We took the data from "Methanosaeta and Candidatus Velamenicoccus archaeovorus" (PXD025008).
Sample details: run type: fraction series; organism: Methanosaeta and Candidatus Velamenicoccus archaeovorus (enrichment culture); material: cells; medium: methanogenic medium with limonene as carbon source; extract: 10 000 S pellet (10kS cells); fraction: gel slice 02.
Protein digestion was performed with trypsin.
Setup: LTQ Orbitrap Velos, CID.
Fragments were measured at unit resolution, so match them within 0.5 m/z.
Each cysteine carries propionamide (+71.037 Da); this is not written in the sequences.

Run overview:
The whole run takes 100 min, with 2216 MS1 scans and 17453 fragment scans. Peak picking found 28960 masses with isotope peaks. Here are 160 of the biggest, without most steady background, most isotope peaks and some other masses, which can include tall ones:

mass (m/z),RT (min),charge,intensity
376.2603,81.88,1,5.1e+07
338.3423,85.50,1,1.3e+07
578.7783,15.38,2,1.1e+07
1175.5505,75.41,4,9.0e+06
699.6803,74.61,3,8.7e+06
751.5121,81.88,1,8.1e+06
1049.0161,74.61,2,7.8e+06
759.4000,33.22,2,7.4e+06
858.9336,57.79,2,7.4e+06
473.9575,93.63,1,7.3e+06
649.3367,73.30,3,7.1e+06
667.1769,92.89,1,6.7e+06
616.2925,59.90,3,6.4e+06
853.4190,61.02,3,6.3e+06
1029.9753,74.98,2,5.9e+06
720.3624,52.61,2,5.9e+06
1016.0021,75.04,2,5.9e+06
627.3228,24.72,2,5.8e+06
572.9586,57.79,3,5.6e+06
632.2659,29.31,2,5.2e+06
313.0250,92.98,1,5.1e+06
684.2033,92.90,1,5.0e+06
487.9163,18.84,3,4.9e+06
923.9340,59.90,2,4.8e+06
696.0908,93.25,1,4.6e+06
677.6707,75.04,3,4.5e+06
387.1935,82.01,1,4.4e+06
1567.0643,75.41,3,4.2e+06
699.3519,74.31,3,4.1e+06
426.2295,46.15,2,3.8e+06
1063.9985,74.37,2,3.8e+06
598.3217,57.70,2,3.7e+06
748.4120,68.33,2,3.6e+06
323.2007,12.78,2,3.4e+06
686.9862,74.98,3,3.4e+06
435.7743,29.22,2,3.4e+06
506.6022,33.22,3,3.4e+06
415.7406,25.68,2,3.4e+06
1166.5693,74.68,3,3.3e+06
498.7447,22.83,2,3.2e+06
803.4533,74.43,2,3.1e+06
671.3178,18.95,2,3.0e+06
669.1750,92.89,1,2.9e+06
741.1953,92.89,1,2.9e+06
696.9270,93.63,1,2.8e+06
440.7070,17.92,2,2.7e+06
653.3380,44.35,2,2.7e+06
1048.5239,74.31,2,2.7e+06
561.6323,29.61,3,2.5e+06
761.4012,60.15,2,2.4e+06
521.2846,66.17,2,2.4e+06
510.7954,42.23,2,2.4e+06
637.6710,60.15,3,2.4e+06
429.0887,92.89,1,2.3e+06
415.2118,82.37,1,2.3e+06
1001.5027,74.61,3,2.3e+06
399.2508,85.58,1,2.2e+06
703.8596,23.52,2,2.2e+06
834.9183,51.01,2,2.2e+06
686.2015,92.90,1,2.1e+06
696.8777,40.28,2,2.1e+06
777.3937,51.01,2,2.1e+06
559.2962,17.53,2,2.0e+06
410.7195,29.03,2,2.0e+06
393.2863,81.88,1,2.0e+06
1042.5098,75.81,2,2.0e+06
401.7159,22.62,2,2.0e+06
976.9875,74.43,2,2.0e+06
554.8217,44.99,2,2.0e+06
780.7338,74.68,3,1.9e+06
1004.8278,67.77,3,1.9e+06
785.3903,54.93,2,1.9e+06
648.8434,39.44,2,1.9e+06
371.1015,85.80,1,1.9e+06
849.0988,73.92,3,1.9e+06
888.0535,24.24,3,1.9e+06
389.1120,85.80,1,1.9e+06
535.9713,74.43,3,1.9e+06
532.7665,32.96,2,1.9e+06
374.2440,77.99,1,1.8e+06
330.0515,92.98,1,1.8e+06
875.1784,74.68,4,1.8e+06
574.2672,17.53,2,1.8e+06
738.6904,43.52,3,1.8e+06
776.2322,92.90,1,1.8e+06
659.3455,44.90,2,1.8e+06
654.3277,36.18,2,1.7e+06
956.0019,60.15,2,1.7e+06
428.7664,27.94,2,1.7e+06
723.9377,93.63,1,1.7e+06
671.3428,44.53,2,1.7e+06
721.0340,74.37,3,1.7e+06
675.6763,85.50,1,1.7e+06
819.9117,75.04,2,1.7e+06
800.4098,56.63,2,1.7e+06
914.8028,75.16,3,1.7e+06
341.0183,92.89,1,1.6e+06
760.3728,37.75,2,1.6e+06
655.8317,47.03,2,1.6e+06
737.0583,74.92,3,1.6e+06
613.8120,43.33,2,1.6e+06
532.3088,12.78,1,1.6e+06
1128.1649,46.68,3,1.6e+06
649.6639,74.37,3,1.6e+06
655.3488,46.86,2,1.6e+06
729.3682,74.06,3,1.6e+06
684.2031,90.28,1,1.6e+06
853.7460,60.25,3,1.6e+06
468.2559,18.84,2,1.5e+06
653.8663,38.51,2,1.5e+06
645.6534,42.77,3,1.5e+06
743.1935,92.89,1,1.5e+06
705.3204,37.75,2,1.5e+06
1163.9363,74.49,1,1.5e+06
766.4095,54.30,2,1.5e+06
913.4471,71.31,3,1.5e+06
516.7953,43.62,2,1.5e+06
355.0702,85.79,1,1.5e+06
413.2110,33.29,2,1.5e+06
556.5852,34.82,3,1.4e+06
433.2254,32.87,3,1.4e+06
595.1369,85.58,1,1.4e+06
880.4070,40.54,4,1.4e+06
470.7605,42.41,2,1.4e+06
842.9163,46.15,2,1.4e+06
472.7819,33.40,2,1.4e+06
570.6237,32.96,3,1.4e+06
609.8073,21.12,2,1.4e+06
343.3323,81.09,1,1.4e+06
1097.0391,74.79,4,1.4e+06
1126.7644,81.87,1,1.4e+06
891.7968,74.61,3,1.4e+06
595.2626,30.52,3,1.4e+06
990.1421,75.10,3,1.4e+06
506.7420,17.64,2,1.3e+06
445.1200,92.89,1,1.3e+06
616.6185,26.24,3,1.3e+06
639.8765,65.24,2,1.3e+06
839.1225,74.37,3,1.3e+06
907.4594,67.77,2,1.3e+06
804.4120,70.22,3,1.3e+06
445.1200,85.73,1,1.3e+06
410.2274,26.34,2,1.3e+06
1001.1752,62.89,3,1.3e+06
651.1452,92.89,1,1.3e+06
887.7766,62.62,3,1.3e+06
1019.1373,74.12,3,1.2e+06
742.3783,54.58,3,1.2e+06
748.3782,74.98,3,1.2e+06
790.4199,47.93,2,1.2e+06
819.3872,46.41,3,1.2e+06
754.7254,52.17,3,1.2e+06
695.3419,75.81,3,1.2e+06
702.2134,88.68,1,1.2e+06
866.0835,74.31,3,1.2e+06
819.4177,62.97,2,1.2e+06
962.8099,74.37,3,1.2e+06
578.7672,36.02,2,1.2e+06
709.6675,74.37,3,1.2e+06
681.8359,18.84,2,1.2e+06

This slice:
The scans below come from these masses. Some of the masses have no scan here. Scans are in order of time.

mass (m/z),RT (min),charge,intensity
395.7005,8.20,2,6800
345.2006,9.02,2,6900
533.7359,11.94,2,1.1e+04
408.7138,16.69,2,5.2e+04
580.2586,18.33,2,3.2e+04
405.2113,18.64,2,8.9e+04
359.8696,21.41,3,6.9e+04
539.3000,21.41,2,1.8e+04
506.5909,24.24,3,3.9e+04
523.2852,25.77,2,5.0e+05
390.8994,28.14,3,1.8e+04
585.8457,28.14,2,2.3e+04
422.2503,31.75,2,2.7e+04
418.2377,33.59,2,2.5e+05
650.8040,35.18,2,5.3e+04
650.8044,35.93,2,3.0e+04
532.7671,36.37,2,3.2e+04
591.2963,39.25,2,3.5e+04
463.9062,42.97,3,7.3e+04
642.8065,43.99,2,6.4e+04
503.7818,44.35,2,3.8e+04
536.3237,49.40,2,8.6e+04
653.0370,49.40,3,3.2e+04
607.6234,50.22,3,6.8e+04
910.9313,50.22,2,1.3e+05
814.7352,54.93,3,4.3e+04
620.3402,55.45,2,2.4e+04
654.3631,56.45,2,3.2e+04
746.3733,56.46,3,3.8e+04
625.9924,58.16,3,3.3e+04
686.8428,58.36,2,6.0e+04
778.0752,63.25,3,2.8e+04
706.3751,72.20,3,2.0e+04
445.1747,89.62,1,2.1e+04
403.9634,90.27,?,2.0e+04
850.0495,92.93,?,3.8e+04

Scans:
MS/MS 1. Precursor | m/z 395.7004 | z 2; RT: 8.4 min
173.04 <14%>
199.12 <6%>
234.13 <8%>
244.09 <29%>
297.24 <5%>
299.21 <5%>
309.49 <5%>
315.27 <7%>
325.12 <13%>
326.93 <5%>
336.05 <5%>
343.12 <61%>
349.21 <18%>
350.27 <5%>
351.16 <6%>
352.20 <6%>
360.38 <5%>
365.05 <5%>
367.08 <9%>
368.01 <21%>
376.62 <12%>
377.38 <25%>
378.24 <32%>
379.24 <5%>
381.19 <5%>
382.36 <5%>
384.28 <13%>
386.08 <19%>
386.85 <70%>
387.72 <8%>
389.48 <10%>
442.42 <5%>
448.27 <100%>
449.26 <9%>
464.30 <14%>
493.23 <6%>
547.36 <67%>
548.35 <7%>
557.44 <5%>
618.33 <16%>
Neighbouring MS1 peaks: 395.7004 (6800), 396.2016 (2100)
Top hit: DGAVVDSK
Est. probability: 0.99
Lower-ranked matches: none in contention
Fragment ions: 234.13 is y2, 349.21 is y3, 448.27 is y4, 547.36 is y5, 618.33 is y6, 173.04 is b2, 244.09 is b3, 343.12 is b4, 325.12 is b4-18, 386.85 is precursor-18^2+, 350.27 is y3 13C, 449.26 is y4 13C, 548.35 is y5 13C

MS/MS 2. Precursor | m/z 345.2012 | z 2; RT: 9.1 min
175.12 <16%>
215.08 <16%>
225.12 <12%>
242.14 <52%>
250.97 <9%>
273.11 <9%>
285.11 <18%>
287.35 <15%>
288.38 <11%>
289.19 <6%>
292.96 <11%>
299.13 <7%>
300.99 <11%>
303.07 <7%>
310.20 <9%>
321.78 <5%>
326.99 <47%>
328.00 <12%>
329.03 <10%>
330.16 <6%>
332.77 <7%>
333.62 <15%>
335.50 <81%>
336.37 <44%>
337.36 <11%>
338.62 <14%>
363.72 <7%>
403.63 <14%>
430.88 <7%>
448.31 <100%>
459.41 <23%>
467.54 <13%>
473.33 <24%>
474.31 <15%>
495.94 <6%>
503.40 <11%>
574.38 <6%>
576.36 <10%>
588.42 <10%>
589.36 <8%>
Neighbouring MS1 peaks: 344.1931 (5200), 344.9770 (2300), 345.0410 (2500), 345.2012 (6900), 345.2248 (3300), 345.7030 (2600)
Top hit: unknown

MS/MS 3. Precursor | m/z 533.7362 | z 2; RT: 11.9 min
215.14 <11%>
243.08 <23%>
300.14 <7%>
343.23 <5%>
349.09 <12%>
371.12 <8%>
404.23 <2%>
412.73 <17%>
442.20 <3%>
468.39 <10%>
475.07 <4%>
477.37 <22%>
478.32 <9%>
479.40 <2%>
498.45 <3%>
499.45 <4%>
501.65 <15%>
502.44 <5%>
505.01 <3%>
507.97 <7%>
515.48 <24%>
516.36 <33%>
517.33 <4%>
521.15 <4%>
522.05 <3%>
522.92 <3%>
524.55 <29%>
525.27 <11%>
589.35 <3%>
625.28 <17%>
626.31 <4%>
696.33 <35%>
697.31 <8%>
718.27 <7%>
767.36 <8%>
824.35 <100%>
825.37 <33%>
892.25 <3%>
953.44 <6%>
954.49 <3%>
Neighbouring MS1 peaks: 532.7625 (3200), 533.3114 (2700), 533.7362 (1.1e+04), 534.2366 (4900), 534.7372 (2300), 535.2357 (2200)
Top hit: IEGAAM(ox)ECR
Est. probability: 0.99
Lower-ranked matches: none in contention
Fragment ions: 349.09 is y2, 625.28 is y4, 696.33 is y5, 767.36 is y6, 824.35 is y7, 412.73 is y7^2+, 953.44 is y8, 477.37 is y8^2+, 243.08 is b2, 300.14 is b3, 371.12 is b4, 442.20 is b5, 589.35 is b6, 718.27 is b7, 892.25 is b8, 468.39 is y8-18^2+, 215.14 is a2, 343.23 is a4, 524.55 is precursor-18^2+, 626.31 is y4 13C, 697.31 is y5 13C, 825.37 is y7 13C, 954.49 is y8 13C

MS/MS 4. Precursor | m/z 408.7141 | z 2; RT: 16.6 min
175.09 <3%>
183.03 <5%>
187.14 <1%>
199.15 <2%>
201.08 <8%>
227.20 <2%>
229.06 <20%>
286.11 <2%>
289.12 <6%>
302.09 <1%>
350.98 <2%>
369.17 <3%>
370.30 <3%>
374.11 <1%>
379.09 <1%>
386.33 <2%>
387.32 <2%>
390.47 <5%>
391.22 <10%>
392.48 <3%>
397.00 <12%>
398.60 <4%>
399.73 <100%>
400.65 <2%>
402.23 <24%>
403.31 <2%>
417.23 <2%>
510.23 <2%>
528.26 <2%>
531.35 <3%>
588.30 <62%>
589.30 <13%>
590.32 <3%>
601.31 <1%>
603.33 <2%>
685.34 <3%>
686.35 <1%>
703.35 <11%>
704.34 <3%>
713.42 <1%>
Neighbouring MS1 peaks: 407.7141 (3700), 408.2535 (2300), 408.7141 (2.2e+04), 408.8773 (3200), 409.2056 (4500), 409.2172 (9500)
Top hit: LDGELNR
Est. probability: 0.99
Lower-ranked matches: none in contention
Fragment ions: 175.09 is y1, 289.12 is y2, 402.23 is y3, 531.35 is y4, 588.30 is y5, 703.35 is y6, 229.06 is b2, 286.11 is b3, 528.26 is b5, 685.34 is y6-18, 201.08 is a2, 399.73 is precursor-18^2+, 403.31 is y3 13C, 589.30 is y5 13C, 704.34 is y6 13C

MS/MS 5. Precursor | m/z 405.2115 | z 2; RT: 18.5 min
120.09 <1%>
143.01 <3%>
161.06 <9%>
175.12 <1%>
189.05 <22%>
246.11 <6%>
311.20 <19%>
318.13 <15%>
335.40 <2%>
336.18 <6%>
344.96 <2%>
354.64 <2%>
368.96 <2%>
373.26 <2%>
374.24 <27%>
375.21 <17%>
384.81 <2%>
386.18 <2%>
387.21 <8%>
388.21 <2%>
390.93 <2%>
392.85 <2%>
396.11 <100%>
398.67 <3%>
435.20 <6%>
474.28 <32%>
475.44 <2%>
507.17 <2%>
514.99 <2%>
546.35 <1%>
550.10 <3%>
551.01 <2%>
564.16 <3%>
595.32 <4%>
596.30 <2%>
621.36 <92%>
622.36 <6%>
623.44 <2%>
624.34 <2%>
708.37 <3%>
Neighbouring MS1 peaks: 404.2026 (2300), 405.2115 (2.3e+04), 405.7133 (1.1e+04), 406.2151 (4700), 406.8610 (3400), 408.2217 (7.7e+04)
Top hit: TSFVEAR
Est. probability: 0.99
Lower-ranked matches: none in contention
Fragment ions: 175.12 is y1, 246.11 is y2, 375.21 is y3, 474.28 is y4, 621.36 is y5, 311.20 is y5^2+, 708.37 is y6, 354.64 is y6^2+, 189.05 is b2, 336.18 is b3, 435.20 is b4, 564.16 is b5, 318.13 is b3-18, 161.06 is a2, 396.11 is precursor-18^2+, 120.09 is imm F, 475.44 is y4 13C, 622.36 is y5 13C

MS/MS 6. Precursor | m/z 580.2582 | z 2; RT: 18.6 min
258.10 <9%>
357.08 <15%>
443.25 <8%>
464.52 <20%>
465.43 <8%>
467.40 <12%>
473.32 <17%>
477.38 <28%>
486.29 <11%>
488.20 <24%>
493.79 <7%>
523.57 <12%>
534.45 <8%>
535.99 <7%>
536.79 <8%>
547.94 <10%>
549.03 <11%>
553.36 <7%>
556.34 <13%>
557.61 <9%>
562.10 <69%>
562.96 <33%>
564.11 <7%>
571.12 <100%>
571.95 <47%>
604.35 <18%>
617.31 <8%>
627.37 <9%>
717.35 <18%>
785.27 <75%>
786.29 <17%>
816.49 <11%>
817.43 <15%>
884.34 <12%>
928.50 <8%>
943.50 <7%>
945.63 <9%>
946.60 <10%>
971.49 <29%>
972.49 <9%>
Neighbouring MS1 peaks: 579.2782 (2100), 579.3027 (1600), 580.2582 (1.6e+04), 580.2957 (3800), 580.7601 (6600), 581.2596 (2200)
Top hit: no confident match

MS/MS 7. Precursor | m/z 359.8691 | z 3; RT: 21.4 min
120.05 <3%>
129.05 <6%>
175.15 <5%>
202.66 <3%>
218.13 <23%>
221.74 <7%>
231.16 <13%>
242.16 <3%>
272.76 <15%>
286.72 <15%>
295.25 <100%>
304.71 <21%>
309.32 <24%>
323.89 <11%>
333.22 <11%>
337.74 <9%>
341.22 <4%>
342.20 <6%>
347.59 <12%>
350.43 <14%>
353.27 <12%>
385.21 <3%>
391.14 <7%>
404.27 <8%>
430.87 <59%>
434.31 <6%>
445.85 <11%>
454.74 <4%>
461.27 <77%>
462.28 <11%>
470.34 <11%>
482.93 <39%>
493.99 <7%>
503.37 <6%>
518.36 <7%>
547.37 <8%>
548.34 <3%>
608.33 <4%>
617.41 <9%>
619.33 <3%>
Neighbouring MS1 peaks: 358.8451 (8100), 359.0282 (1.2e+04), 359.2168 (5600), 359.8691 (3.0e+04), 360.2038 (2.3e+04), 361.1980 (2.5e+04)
Top hit: IKEVFGADAK
Est. probability: 0.99
Lower-ranked matches: none in contention
Fragment ions: 218.13 is y2, 333.22 is y3, 404.27 is y4, 202.66 is y4^2+, 461.27 is y5, 231.16 is y5^2+, 608.33 is y6, 304.71 is y6^2+, 482.93 is y9^2+, 242.16 is b2, 470.34 is b4, 617.41 is b5, 309.32 is b5^2+, 337.74 is b6^2+, 430.87 is b8^2+, 353.27 is b3-18, 120.05 is imm F, 462.28 is y5 13C

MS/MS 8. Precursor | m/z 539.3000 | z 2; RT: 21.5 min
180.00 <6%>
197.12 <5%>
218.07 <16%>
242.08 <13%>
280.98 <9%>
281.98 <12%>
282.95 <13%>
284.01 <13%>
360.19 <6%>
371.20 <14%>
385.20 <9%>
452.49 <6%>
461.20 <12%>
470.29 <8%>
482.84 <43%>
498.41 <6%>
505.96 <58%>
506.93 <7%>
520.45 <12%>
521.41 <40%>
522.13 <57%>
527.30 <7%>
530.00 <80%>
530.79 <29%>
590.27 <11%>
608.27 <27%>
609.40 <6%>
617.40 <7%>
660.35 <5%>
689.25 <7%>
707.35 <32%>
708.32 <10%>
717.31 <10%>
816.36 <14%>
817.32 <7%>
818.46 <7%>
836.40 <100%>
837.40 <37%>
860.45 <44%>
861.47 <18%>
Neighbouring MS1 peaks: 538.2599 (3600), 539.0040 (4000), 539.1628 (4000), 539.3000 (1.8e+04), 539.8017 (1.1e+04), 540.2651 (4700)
Same neutral mass as scan 7, at another charge and at about the same time. Shared peaks include scan 7's b2, b4, b5, y2, y5, y6 and y9^2+.
Top hit: IKEVFGADAK
Est. probability: 0.99
Lower-ranked matches: none in contention
Fragment ions: 218.07 is y2, 461.20 is y5, 608.27 is y6, 707.35 is y7, 836.40 is y8, 482.84 is y9^2+, 242.08 is b2, 371.20 is b3, 470.29 is b4, 617.40 is b5, 860.45 is b8, 590.27 is y6-18, 689.25 is y7-18, 530.00 is precursor-18^2+, 609.40 is y6 13C, 708.32 is y7 13C, 837.40 is y8 13C, 861.47 is b8 13C

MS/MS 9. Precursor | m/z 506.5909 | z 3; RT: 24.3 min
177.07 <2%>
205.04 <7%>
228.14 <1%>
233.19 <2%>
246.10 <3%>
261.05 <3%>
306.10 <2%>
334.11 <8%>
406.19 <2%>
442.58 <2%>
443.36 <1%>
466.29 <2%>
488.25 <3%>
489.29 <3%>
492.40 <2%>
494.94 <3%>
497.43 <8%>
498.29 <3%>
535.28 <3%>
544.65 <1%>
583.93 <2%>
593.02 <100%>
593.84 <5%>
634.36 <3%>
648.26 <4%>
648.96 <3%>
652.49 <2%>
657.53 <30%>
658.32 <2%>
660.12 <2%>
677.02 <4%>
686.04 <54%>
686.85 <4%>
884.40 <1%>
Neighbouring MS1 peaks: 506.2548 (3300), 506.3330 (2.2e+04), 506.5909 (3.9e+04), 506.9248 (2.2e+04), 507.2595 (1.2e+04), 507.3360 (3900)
Top hit: FGEPRPAEVETGTK
Est. probability: 0.99
Lower-ranked matches: none in contention
Fragment ions: 406.19 is y4, 535.28 is y5, 634.36 is y6, 593.02 is y11^2+, 657.53 is y12^2+, 686.04 is y13^2+, 205.04 is b2, 334.11 is b3, 884.40 is b8, 492.40 is b9^2+, 583.93 is y11-18^2+

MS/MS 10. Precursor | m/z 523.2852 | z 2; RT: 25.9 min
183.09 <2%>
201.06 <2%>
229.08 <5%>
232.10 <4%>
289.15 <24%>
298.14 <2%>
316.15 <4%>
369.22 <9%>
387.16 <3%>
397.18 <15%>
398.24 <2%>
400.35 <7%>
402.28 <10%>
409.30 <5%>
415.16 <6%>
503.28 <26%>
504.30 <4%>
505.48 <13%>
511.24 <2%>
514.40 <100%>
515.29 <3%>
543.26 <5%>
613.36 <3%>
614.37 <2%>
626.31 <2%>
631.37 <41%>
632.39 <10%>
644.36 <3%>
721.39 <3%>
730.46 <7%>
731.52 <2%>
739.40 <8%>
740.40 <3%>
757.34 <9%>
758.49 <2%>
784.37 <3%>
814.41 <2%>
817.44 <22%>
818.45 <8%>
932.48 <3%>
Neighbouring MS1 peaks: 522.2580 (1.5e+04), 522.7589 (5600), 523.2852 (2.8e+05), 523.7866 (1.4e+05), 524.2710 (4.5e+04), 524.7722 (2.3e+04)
Top hit: LDSVQTIGGR
Est. probability: 0.99
Lower-ranked matches: none in contention
Fragment ions: 232.10 is y2, 289.15 is y3, 402.28 is y4, 503.28 is y5, 631.37 is y6, 730.46 is y7, 817.44 is y8, 409.30 is y8^2+, 932.48 is y9, 229.08 is b2, 316.15 is b3, 415.16 is b4, 543.26 is b5, 644.36 is b6, 757.34 is b7, 814.41 is b8, 613.36 is y6-18, 298.14 is b3-18, 397.18 is b4-18, 626.31 is b6-18, 739.40 is b7-18, 201.06 is a2, 387.16 is a4, 514.40 is precursor-18^2+, 398.24 is b4-18 13C, 504.30 is y5 13C, 632.39 is y6 13C, 731.52 is y7 13C, 758.49 is b7 13C, 818.45 is y8 13C

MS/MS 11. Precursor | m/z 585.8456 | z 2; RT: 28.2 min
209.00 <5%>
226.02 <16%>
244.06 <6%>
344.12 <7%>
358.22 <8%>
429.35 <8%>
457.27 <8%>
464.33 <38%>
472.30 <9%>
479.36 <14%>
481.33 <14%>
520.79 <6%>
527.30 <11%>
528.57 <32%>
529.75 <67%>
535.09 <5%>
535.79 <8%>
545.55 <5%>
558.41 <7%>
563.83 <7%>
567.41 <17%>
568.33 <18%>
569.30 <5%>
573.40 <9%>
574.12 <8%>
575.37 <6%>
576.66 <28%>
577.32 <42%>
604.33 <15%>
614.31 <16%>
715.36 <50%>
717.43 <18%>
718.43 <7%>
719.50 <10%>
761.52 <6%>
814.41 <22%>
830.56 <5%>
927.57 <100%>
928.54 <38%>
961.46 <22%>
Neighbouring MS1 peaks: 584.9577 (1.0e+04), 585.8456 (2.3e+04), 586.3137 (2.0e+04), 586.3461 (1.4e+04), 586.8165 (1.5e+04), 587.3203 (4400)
Top hit: DKPIITQISR
Est. probability: 0.95
Lower-ranked matches: none in contention
Fragment ions: 604.33 is y5, 717.43 is y6, 830.56 is y7, 927.57 is y8, 464.33 is y8^2+, 528.57 is y9^2+, 567.41 is b5, 358.22 is y3-17, 226.02 is b2-18, 577.32 is precursor-18^2+, 718.43 is y6 13C, 928.54 is y8 13C

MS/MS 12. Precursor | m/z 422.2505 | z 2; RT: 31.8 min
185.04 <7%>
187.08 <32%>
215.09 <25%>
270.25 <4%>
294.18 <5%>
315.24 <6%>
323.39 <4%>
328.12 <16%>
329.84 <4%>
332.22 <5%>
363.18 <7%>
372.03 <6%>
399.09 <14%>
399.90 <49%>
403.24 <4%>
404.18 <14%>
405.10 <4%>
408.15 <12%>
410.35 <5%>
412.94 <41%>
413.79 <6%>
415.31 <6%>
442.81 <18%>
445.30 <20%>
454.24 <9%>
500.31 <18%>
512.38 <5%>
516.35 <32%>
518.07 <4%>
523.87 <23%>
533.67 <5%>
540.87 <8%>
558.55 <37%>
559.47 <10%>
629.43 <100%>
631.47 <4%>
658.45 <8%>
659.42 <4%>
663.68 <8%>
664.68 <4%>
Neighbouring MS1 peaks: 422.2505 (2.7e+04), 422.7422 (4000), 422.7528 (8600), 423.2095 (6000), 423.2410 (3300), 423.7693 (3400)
Top hit: DVLALQGK
Est. probability: 0.99
Lower-ranked matches: none in contention
Fragment ions: 332.22 is y3, 445.30 is y4, 516.35 is y5, 629.43 is y6, 215.09 is b2, 328.12 is b3, 399.09 is b4, 512.38 is b5, 187.08 is a2, 412.94 is precursor-18^2+

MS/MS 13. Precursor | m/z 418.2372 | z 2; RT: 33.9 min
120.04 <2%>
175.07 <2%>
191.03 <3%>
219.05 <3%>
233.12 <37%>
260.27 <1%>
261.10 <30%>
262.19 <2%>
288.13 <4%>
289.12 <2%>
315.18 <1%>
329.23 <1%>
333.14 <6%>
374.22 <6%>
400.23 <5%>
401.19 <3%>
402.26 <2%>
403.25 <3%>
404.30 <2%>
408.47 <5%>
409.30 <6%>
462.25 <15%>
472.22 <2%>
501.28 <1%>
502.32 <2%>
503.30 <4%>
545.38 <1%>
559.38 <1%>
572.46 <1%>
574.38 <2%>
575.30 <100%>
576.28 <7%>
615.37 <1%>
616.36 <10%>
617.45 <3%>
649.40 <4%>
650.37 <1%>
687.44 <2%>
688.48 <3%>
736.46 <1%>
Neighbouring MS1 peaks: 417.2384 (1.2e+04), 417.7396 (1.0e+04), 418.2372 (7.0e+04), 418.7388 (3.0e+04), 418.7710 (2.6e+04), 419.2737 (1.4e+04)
Top hit: FILEASR
Est. probability: 0.99
Lower-ranked matches: none in contention
Fragment ions: 175.07 is y1, 262.19 is y2, 333.14 is y3, 462.25 is y4, 575.30 is y5, 288.13 is y5^2+, 688.48 is y6, 261.10 is b2, 374.22 is b3, 503.30 is b4, 233.12 is a2, 409.30 is precursor-18^2+, 576.28 is y5 13C

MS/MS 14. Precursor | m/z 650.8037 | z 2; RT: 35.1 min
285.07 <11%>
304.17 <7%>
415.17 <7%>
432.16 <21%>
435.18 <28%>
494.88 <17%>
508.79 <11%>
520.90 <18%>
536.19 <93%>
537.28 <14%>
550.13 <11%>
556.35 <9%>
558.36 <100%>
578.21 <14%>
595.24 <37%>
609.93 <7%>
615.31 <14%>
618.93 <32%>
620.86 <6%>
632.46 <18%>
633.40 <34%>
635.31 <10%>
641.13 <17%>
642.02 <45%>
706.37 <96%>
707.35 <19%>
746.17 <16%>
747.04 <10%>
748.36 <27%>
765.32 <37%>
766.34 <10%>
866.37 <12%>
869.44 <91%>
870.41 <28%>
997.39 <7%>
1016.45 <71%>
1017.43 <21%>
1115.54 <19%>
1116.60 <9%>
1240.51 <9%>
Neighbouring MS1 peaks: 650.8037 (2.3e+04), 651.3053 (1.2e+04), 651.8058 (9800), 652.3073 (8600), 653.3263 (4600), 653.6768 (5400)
Top hit: ANVM(ox)YGITMER
Est. probability: 0.99
Lower-ranked matches: none in contention
Fragment ions: 304.17 is y2, 435.18 is y3, 536.19 is y4, 706.37 is y6, 869.44 is y7, 1016.45 is y8, 508.79 is y8^2+, 1115.54 is y9, 558.36 is y9^2+, 615.31 is y10^2+, 285.07 is b3, 432.16 is b4, 595.24 is b5, 765.32 is b7, 866.37 is b8, 997.39 is b9, 415.17 is b4-17, 578.21 is b5-17, 635.31 is b6-17, 748.36 is b7-17, 642.02 is precursor-18^2+, 537.28 is y4 13C, 707.35 is y6 13C, 766.34 is b7 13C, 870.41 is y7 13C, 1017.43 is y8 13C, 1116.60 is y9 13C

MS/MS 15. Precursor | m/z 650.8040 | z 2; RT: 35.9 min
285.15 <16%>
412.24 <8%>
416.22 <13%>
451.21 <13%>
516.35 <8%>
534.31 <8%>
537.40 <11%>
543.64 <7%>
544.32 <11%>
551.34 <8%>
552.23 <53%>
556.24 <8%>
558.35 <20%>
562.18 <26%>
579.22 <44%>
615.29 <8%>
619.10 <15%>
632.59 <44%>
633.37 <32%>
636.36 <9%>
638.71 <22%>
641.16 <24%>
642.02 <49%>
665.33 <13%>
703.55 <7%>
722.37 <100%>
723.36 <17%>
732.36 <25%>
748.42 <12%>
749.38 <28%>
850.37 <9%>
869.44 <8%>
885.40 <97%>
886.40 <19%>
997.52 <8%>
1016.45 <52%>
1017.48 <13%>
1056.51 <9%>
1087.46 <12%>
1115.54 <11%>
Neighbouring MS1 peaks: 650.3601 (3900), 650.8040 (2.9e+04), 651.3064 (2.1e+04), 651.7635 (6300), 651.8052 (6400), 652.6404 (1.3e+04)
The same precursor as scan 14. A modification may sit on another residue here, which would move the fragments between the two sites. Recurring here: scan 14's b3, b9, y8, y9, y9^2+ and y10^2+.
Top hit: ANVMYGITM(ox)ER
Est. probability: 0.99
Lower-ranked matches: none in contention
Fragment ions: 451.21 is y3, 552.23 is y4, 665.33 is y5, 722.37 is y6, 885.40 is y7, 1016.45 is y8, 1115.54 is y9, 558.35 is y9^2+, 615.29 is y10^2+, 285.15 is b3, 416.22 is b4, 579.22 is b5, 636.36 is b6, 749.38 is b7, 850.37 is b8, 997.52 is b9, 534.31 is y4-18, 562.18 is b5-17, 732.36 is b7-17, 642.02 is precursor-18^2+, 723.36 is y6 13C, 886.40 is y7 13C, 1017.48 is y8 13C

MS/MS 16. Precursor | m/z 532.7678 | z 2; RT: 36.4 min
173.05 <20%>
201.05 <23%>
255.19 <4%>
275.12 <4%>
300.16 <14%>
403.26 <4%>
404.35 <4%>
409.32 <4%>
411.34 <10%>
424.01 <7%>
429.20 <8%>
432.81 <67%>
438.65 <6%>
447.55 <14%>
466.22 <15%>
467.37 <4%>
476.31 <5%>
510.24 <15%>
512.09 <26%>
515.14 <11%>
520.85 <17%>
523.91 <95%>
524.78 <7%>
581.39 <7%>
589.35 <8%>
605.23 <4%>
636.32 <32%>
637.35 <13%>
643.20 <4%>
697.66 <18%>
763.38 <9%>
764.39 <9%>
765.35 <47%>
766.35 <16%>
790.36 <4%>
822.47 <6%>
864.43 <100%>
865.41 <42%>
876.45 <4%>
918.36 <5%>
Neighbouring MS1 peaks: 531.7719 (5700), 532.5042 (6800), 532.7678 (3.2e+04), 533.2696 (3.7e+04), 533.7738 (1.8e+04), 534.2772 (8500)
Top hit: SLVETMEGAK
Est. probability: 0.99
Lower-ranked matches: none in contention
Fragment ions: 275.12 is y3, 404.35 is y4, 636.32 is y6, 765.35 is y7, 864.43 is y8, 432.81 is y8^2+, 201.05 is b2, 300.16 is b3, 429.20 is b4, 790.36 is b7, 918.36 is b9, 411.34 is b4-18, 643.20 is b6-18, 173.05 is a2, 523.91 is precursor-18^2+, 637.35 is y6 13C, 766.35 is y7 13C, 865.41 is y8 13C

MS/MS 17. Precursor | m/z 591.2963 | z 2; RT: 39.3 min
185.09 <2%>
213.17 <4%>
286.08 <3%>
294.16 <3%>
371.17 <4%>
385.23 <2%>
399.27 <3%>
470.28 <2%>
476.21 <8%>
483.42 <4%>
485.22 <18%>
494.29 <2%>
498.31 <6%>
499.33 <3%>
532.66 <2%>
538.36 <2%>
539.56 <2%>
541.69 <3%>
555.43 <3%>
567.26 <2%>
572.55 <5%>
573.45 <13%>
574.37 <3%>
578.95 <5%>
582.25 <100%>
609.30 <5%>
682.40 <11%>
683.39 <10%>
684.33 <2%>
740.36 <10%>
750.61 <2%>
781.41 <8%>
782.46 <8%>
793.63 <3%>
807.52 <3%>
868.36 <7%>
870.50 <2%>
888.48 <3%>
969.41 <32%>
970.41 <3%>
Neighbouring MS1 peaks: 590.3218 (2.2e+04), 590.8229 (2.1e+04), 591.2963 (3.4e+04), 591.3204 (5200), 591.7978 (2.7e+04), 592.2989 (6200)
Top hit: VLTQMDAEFK
Est. probability: 0.99
Lower-ranked matches: none in contention
Fragment ions: 294.16 is y2, 494.29 is y4, 609.30 is y5, 740.36 is y6, 868.36 is y7, 969.41 is y8, 485.22 is y8^2+, 213.17 is b2, 573.45 is b5, 888.48 is b8, 555.43 is b5-18, 870.50 is b8-18, 185.09 is a2, 582.25 is precursor-18^2+, 574.37 is b5 13C, 970.41 is y8 13C

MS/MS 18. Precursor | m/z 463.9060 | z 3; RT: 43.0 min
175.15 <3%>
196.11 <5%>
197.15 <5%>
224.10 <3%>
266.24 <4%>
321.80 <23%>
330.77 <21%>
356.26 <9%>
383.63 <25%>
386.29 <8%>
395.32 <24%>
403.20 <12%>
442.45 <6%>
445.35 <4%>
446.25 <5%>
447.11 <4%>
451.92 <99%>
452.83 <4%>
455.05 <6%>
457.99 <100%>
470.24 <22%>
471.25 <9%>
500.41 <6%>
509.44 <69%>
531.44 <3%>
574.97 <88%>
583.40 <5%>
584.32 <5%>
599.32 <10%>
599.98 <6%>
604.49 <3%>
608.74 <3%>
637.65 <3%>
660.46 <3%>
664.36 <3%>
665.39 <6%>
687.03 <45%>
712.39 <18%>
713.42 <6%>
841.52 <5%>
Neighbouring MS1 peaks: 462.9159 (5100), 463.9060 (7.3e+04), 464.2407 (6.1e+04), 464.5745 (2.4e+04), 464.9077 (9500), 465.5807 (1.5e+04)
Top hit: QIMDLEEKLDR
Est. probability: 0.99
Lower-ranked matches: none in contention
Fragment ions: 175.15 is y1, 403.20 is y3, 531.44 is y4, 266.24 is y4^2+, 660.46 is y5, 330.77 is y5^2+, 395.32 is y6^2+, 451.92 is y7^2+, 509.44 is y8^2+, 574.97 is y9^2+, 383.63 is y9^3+, 321.80 is y5-18^2+, 224.10 is b2-18, 356.26 is b3-17, 470.24 is b4-18, 712.39 is b6-18, 599.32 is b10-18^2+, 386.29 is y3-17 or y6-18^2+, 457.99 is precursor-18^3+, 471.25 is b4-18 13C, 713.42 is b6-18 13C

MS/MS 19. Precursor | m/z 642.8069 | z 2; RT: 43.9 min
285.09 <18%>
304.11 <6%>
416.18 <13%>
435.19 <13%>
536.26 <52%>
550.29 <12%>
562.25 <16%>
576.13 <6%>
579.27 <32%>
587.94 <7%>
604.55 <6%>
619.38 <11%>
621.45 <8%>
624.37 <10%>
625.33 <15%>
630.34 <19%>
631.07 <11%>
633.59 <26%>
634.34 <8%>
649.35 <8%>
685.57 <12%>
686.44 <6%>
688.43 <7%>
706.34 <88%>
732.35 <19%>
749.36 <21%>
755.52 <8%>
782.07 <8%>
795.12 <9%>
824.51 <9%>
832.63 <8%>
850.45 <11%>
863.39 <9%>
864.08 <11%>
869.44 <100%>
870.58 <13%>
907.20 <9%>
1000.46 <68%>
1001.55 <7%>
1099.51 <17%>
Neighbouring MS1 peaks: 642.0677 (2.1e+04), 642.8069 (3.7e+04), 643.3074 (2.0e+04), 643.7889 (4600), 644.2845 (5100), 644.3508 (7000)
Compared with scan 14, the neutral mass is about 15.99 Da lighter. The peaks in common include that scan's b3, y2, y3, y4, y6 and y7. Shifted by that mass: scan 14's b4 to 416.18, b5 to 579.27, b7 to 749.36, b8 to 850.45, y8 to 1000.46.
Top hit: ANVMYGITMER
Est. probability: 0.99
Lower-ranked matches: none in contention
Fragment ions: 304.11 is y2, 435.19 is y3, 536.26 is y4, 649.35 is y5, 706.34 is y6, 869.44 is y7, 1000.46 is y8, 1099.51 is y9, 550.29 is y9^2+, 285.09 is b3, 416.18 is b4, 579.27 is b5, 749.36 is b7, 850.45 is b8, 688.43 is y6-18, 562.25 is b5-17, 732.35 is b7-17, 870.58 is y7 13C, 1001.55 is y8 13C

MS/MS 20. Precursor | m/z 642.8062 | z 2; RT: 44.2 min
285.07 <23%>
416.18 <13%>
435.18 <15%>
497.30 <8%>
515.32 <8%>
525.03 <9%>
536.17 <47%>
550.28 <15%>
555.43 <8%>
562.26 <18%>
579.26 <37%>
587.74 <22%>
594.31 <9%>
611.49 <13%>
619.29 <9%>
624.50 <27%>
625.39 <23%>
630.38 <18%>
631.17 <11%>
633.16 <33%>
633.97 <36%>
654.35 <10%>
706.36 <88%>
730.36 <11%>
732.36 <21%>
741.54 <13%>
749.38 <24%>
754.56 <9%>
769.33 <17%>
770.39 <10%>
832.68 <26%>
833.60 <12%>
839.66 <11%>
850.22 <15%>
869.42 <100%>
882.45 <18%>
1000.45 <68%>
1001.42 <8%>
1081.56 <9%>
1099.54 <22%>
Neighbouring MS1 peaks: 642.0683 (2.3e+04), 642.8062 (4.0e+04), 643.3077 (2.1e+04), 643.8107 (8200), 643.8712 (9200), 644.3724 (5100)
Same precursor as scan 19 and at about the same time. Recurring here: that scan's b7, y3, y4, y6, y7, y8, y9 and y9^2+.
Top hit: ANVMYGITMER
Est. probability: 0.99
Lower-ranked matches: none in contention
Fragment ions: 435.18 is y3, 536.17 is y4, 706.36 is y6, 869.42 is y7, 1000.45 is y8, 1099.54 is y9, 550.28 is y9^2+, 285.07 is b3, 416.18 is b4, 579.26 is b5, 749.38 is b7, 1081.56 is y9-18, 562.26 is b5-17, 619.29 is b6-17, 732.36 is b7-17, 633.97 is precursor-18^2+, 1001.42 is y8 13C

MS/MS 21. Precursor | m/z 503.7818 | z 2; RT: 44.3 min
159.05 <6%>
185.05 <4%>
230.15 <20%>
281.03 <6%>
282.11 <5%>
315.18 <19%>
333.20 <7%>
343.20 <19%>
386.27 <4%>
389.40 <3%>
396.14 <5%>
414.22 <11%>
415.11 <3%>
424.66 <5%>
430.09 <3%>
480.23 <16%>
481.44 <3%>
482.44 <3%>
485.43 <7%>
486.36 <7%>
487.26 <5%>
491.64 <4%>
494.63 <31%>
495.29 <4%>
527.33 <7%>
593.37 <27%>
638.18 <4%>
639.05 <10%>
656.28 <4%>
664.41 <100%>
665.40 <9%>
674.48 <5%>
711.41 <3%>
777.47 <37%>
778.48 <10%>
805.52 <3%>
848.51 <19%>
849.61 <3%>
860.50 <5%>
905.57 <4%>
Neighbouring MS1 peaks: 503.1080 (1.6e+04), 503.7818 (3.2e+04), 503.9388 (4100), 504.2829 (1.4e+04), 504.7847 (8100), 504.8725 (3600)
Top hit: TGAIALFGEK
Est. probability: 0.99
Lower-ranked matches: none in contention
Fragment ions: 333.20 is y3, 480.23 is y4, 593.37 is y5, 664.41 is y6, 777.47 is y7, 389.40 is y7^2+, 848.51 is y8, 905.57 is y9, 159.05 is b2, 230.15 is b3, 343.20 is b4, 414.22 is b5, 527.33 is b6, 674.48 is b7, 860.50 is b9, 386.27 is a5, 315.18 is a4 or y3-18, 494.63 is precursor-18^2+, 415.11 is b5 13C, 665.40 is y6 13C, 778.48 is y7 13C, 849.61 is y8 13C

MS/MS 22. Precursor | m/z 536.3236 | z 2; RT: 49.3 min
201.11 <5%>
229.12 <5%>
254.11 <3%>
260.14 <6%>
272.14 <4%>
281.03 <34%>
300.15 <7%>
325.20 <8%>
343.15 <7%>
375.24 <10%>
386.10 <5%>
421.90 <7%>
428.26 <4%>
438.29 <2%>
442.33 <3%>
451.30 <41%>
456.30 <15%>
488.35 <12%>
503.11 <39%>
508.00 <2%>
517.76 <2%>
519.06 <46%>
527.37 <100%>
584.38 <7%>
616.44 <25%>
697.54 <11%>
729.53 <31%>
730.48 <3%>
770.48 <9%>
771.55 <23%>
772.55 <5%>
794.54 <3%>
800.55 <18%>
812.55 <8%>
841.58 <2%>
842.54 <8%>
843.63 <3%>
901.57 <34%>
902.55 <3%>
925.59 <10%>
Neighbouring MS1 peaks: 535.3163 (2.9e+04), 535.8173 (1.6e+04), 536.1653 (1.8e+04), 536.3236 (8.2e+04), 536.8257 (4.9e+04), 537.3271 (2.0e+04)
Top hit: GITAIQLDLK
Est. probability: 0.99
Lower-ranked matches: none in contention
Fragment ions: 260.14 is y2, 375.24 is y3, 488.35 is y4, 616.44 is y5, 729.53 is y6, 800.55 is y7, 901.57 is y8, 451.30 is y8^2+, 508.00 is y9^2+, 272.14 is b3, 343.15 is b4, 456.30 is b5, 584.38 is b6, 697.54 is b7, 812.55 is b8, 925.59 is b9, 442.33 is y8-18^2+, 254.11 is b3-18, 325.20 is b4-18, 438.29 is b5-18, 794.54 is b8-18, 428.26 is a5, 527.37 is precursor-18^2+, 730.48 is y6 13C, 902.55 is y8 13C

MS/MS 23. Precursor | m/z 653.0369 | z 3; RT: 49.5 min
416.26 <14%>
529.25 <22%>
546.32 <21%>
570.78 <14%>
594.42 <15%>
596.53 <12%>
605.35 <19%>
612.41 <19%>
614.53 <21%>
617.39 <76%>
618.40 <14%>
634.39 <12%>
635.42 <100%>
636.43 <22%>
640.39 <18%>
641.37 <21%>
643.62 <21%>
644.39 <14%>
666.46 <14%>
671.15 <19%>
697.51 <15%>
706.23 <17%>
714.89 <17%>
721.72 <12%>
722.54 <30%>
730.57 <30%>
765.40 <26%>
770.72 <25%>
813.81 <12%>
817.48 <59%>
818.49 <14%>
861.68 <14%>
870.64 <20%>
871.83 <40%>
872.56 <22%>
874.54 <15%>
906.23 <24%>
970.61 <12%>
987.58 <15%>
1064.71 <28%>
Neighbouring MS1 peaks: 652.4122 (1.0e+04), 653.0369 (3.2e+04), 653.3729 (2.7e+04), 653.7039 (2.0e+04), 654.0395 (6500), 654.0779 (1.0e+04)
Top hit: IKDTAPSSGLGLSIAQSIAK
Est. probability: 0.99
Lower-ranked matches: none in contention
Fragment ions: 546.32 is y5, 617.39 is y6, 730.57 is y7, 817.48 is y8, 987.58 is y10, 666.46 is y14^2+, 714.89 is y15^2+, 529.25 is b5, 970.61 is b10, 570.78 is b12^2+, 671.15 is b14^2+, 770.72 is b16^2+, 870.64 is b18^2+, 906.23 is b19^2+, 605.35 is b13-18^2+, 697.51 is b15-18^2+, 618.40 is y6 13C, 818.49 is y8 13C

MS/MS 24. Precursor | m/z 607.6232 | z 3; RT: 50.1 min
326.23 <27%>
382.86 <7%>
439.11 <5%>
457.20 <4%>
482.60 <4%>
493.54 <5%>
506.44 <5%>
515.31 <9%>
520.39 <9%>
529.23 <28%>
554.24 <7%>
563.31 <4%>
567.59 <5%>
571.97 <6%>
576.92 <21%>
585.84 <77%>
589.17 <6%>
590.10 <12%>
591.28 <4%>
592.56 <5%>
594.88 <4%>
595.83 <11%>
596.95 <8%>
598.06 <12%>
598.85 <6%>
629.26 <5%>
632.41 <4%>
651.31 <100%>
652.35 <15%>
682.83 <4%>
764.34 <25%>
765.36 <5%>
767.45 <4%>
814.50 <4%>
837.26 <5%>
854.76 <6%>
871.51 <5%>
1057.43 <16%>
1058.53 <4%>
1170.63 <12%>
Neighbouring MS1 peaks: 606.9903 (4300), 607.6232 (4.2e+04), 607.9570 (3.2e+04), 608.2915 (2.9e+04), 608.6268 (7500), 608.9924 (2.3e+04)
Top hit: EAGAQTAGQGWLPDYTR
Est. probability: 0.99
Lower-ranked matches: none in contention
Fragment ions: 554.24 is y4, 651.31 is y5, 326.23 is y5^2+, 764.34 is y6, 382.86 is y6^2+, 632.41 is y11^2+, 457.20 is b5, 629.26 is b7, 871.51 is b10, 1057.43 is b11, 529.23 is b11^2+, 1170.63 is b12, 585.84 is b12^2+, 520.39 is b11-18^2+, 576.92 is b12-18^2+, 652.35 is y5 13C, 765.36 is y6 13C, 1058.53 is b11 13C

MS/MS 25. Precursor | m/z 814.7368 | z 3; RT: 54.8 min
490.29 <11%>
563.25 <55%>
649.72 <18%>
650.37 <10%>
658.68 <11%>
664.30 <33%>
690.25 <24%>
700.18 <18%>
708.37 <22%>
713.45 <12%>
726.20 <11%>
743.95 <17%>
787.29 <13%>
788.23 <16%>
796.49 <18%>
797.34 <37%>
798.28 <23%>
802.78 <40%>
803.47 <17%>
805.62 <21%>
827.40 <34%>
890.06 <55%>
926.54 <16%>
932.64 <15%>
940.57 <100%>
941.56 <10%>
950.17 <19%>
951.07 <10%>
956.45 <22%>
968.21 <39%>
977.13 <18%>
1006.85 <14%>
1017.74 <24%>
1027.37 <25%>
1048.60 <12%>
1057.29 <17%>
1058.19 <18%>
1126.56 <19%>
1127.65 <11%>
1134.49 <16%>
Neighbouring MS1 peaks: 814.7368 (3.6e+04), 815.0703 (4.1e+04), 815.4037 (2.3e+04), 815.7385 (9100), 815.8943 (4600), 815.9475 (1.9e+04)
Top hit: YNLVAENPQSTVVAEYTPQYR
Est. probability: 0.90
Lower-ranked matches: none in contention
Fragment ions: 563.25 is y4, 664.30 is y5, 827.40 is y6, 956.45 is y7, 1027.37 is y8, 1126.56 is y9, 977.13 is y17^2+, 490.29 is b4, 690.25 is b6, 708.37 is b13^2+, 743.95 is b14^2+, 890.06 is b16^2+, 940.57 is b17^2+, 1134.49 is b20^2+, 787.29 is b7-17, 1127.65 is y9 13C

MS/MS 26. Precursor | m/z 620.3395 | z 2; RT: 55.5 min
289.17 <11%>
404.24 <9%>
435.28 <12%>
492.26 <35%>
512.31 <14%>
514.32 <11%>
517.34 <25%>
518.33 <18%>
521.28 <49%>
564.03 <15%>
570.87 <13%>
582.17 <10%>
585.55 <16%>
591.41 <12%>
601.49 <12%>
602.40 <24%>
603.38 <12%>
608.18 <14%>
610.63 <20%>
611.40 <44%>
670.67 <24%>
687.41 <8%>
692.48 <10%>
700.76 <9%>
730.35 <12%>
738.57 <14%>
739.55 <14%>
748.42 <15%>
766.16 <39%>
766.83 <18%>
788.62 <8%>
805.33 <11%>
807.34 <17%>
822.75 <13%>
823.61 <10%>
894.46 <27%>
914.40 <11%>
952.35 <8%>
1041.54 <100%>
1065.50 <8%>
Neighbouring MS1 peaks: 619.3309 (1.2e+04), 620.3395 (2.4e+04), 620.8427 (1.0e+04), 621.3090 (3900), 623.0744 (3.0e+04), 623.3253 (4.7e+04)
Top hit: VVFSDTVGFIR
Est. probability: 0.99
Lower-ranked matches: none in contention
Fragment ions: 435.28 is y3, 492.26 is y4, 591.41 is y5, 692.48 is y6, 807.34 is y7, 404.24 is y7^2+, 894.46 is y8, 1041.54 is y9, 521.28 is y9^2+, 570.87 is y10^2+, 748.42 is b7, 805.33 is b8, 952.35 is b9, 1065.50 is b10, 730.35 is b7-18, 611.40 is precursor-18^2+

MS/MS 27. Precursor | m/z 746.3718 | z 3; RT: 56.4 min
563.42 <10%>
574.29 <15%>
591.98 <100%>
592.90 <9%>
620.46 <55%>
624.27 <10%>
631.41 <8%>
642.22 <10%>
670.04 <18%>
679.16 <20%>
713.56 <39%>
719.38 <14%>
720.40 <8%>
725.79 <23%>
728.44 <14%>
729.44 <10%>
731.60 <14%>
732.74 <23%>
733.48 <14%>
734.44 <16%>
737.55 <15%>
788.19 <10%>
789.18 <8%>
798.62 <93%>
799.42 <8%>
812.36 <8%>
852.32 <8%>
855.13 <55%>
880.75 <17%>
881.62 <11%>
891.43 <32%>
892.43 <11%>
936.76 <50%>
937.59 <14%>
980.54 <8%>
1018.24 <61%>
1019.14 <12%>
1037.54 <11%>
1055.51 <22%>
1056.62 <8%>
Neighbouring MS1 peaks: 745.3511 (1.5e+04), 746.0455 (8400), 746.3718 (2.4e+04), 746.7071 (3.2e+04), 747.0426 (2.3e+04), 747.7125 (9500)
Top hit: TTYYLLGSVGGPHPYPEMVR
Est. probability: 0.99
Lower-ranked matches: none in contention
Fragment ions: 631.41 is y5, 891.43 is y7, 563.42 is y9^2+, 591.98 is y10^2+, 620.46 is y11^2+, 670.04 is y12^2+, 713.56 is y13^2+, 798.62 is y15^2+, 855.13 is y16^2+, 936.76 is y17^2+, 1018.24 is y18^2+, 642.22 is b5, 812.36 is b7, 1055.51 is b10, 852.32 is b16^2+, 624.27 is b5-18, 980.54 is b9-18, 892.43 is y7 13C, 1056.62 is b10 13C

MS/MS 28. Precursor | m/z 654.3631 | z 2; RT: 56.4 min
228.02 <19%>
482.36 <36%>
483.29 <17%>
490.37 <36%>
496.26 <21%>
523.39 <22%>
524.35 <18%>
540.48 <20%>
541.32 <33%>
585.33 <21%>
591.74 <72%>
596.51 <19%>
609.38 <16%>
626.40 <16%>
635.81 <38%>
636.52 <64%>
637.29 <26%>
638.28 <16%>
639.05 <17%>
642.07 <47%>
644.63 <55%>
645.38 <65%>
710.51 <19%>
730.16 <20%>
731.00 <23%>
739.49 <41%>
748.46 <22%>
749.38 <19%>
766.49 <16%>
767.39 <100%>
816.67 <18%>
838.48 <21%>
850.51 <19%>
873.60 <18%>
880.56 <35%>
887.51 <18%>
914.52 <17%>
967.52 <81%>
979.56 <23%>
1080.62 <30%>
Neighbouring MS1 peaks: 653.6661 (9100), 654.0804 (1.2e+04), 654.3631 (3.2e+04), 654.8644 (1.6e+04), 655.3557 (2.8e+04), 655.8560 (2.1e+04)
Top hit: LNISLGTLYN(deam)AK
Est. probability: 0.95
Lower-ranked matches: none in contention
Fragment ions: 496.26 is y4, 609.38 is y5, 710.51 is y6, 767.39 is y7, 880.56 is y8, 967.52 is y9, 1080.62 is y10, 228.02 is b2, 541.32 is b5, 523.39 is b5-18, 645.38 is precursor-18^2+

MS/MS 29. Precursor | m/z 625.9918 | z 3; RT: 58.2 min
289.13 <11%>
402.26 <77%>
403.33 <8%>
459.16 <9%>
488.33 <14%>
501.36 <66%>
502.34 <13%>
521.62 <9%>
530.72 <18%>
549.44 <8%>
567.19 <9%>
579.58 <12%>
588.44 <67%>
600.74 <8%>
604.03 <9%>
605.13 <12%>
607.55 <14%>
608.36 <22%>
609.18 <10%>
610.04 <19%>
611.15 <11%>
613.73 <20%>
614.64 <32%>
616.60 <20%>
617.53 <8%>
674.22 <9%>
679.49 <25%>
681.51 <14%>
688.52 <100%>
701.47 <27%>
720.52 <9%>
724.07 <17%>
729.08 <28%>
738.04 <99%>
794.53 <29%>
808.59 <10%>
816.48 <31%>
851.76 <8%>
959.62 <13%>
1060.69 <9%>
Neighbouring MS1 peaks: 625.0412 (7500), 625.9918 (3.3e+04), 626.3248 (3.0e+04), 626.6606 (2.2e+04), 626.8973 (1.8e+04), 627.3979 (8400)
Top hit: LFLHYGDLTDAEVINR
Est. probability: 0.99
Lower-ranked matches: none in contention
Fragment ions: 289.13 is y2, 402.26 is y3, 501.36 is y4, 701.47 is y6, 816.48 is y7, 459.16 is y8^2+, 808.59 is y14^2+, 959.62 is b8, 1060.69 is b9, 530.72 is b9^2+, 588.44 is b10^2+, 688.52 is b12^2+, 738.04 is b13^2+, 794.53 is b14^2+, 851.76 is b15^2+, 579.58 is b10-18^2+, 679.49 is b12-18^2+, 729.08 is b13-18^2+, 403.33 is y3 13C, 502.34 is y4 13C

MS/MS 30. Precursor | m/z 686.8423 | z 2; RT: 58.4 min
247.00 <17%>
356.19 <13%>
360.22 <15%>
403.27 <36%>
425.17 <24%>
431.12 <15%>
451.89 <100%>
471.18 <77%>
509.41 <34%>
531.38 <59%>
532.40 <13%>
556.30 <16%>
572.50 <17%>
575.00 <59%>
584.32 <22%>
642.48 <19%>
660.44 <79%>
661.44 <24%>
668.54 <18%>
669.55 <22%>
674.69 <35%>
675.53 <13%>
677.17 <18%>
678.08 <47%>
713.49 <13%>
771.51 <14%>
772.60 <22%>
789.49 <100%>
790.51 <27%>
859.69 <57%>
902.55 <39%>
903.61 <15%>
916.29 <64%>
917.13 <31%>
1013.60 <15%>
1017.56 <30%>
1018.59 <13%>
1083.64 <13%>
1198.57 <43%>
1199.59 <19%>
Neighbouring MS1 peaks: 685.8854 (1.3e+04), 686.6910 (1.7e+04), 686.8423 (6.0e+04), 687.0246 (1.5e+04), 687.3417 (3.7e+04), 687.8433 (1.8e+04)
Against scan 18, this peptide measures about 17.03 Da lighter. Recurring here: scan 18's y3, y4, y5, y7^2+, y8^2+ and y9^2+.
Top hit: (pyro)-QIMDLEEKLDR
Est. probability: 0.99
Lower-ranked matches: none in contention
Fragment ions: 403.27 is y3, 531.38 is y4, 660.44 is y5, 789.49 is y6, 902.55 is y7, 451.89 is y7^2+, 1017.56 is y8, 509.41 is y8^2+, 575.00 is y9^2+, 356.19 is b3, 471.18 is b4, 584.32 is b5, 713.49 is b6, 1083.64 is b9, 1198.57 is b10, 642.48 is y5-18, 771.51 is y6-18, 556.30 is a5, 678.08 is precursor-18^2+, 532.40 is y4 13C, 661.44 is y5 13C, 790.51 is y6 13C, 903.61 is y7 13C, 1018.59 is y8 13C, 1199.59 is b10 13C

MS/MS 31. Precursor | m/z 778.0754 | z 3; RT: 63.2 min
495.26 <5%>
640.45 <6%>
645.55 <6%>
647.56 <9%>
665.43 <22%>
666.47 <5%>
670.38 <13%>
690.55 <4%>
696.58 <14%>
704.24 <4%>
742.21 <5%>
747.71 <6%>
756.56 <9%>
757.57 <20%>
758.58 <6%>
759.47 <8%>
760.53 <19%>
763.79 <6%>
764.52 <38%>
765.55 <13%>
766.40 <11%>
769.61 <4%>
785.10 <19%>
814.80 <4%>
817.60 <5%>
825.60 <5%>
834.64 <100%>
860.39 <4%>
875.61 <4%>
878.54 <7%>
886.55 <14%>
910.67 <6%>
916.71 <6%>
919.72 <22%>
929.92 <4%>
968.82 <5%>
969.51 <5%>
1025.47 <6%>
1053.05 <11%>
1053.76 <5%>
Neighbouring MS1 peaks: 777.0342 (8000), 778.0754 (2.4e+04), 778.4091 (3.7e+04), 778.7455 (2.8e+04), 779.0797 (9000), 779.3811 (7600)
Top hit: GGIPAVGIVPNNEDIESPGLLDR
Est. probability: 0.90
Lower-ranked matches: none in contention
Fragment ions: 670.38 is y6, 757.57 is y7, 886.55 is y8, 785.10 is y14^2+, 834.64 is y15^2+, 919.72 is y17^2+, 1053.05 is y20^2+, 495.26 is b6, 665.43 is b8, 764.52 is b9, 666.47 is b8 13C, 758.58 is y7 13C, 765.55 is b9 13C

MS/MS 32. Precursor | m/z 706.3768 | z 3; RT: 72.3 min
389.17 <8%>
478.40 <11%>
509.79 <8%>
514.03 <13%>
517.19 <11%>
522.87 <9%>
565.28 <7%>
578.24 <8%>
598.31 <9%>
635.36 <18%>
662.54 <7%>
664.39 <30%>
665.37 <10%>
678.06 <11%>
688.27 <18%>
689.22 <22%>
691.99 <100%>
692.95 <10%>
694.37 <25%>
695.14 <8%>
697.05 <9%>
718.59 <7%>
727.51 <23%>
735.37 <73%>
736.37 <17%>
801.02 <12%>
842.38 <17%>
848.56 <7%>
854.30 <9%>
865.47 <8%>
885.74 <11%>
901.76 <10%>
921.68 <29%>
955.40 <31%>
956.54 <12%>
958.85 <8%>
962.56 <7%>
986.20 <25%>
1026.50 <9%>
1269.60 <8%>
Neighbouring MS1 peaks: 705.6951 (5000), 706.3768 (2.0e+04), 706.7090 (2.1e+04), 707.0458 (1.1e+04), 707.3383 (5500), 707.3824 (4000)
Top hit: SPSIESQLIAENIAFQLEK
Est. probability: 0.99
Lower-ranked matches: none in contention
Fragment ions: 389.17 is y3, 517.19 is y4, 664.39 is y5, 735.37 is y6, 848.56 is y7, 962.56 is y8, 842.38 is b8, 955.40 is b9, 478.40 is b9^2+, 1026.50 is b10, 578.24 is b11^2+, 1269.60 is b12, 635.36 is b12^2+, 691.99 is b13^2+, 727.51 is b14^2+, 801.02 is b15^2+, 921.68 is b17^2+, 986.20 is b18^2+, 718.59 is b14-18^2+, 514.03 is b10^2+ or b5, 665.37 is y5 13C, 736.37 is y6 13C, 956.54 is b9 13C

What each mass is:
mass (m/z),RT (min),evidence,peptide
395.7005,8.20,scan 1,DGAVVDSK
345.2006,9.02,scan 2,unknown
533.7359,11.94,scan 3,IEGAAM(ox)ECR
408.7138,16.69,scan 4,LDGELNR
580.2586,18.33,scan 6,unknown
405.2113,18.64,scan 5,TSFVEAR
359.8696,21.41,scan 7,IKEVFGADAK
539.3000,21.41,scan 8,IKEVFGADAK
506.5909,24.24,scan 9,FGEPRPAEVETGTK
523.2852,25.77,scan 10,LDSVQTIGGR
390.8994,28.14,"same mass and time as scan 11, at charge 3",DKPIITQISR
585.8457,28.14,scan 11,DKPIITQISR
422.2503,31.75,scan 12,DVLALQGK
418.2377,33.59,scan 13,FILEASR
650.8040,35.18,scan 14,ANVM(ox)YGITMER
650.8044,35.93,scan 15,ANVMYGITM(ox)ER
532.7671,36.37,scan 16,SLVETMEGAK
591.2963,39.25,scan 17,VLTQMDAEFK
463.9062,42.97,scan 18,QIMDLEEKLDR
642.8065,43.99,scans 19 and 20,ANVMYGITMER
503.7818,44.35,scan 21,TGAIALFGEK
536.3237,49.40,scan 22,GITAIQLDLK
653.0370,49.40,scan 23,IKDTAPSSGLGLSIAQSIAK
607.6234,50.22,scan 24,EAGAQTAGQGWLPDYTR
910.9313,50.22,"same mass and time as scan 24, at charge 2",EAGAQTAGQGWLPDYTR
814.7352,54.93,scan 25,YNLVAENPQSTVVAEYTPQYR
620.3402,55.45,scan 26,VVFSDTVGFIR
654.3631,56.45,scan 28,LNISLGTLYN(deam)AK
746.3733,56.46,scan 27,TTYYLLGSVGGPHPYPEMVR
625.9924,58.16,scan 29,LFLHYGDLTDAEVINR
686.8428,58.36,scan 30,(pyro)-QIMDLEEKLDR
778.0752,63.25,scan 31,GGIPAVGIVPNNEDIESPGLLDR
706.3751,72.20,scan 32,SPSIESQLIAENIAFQLEK
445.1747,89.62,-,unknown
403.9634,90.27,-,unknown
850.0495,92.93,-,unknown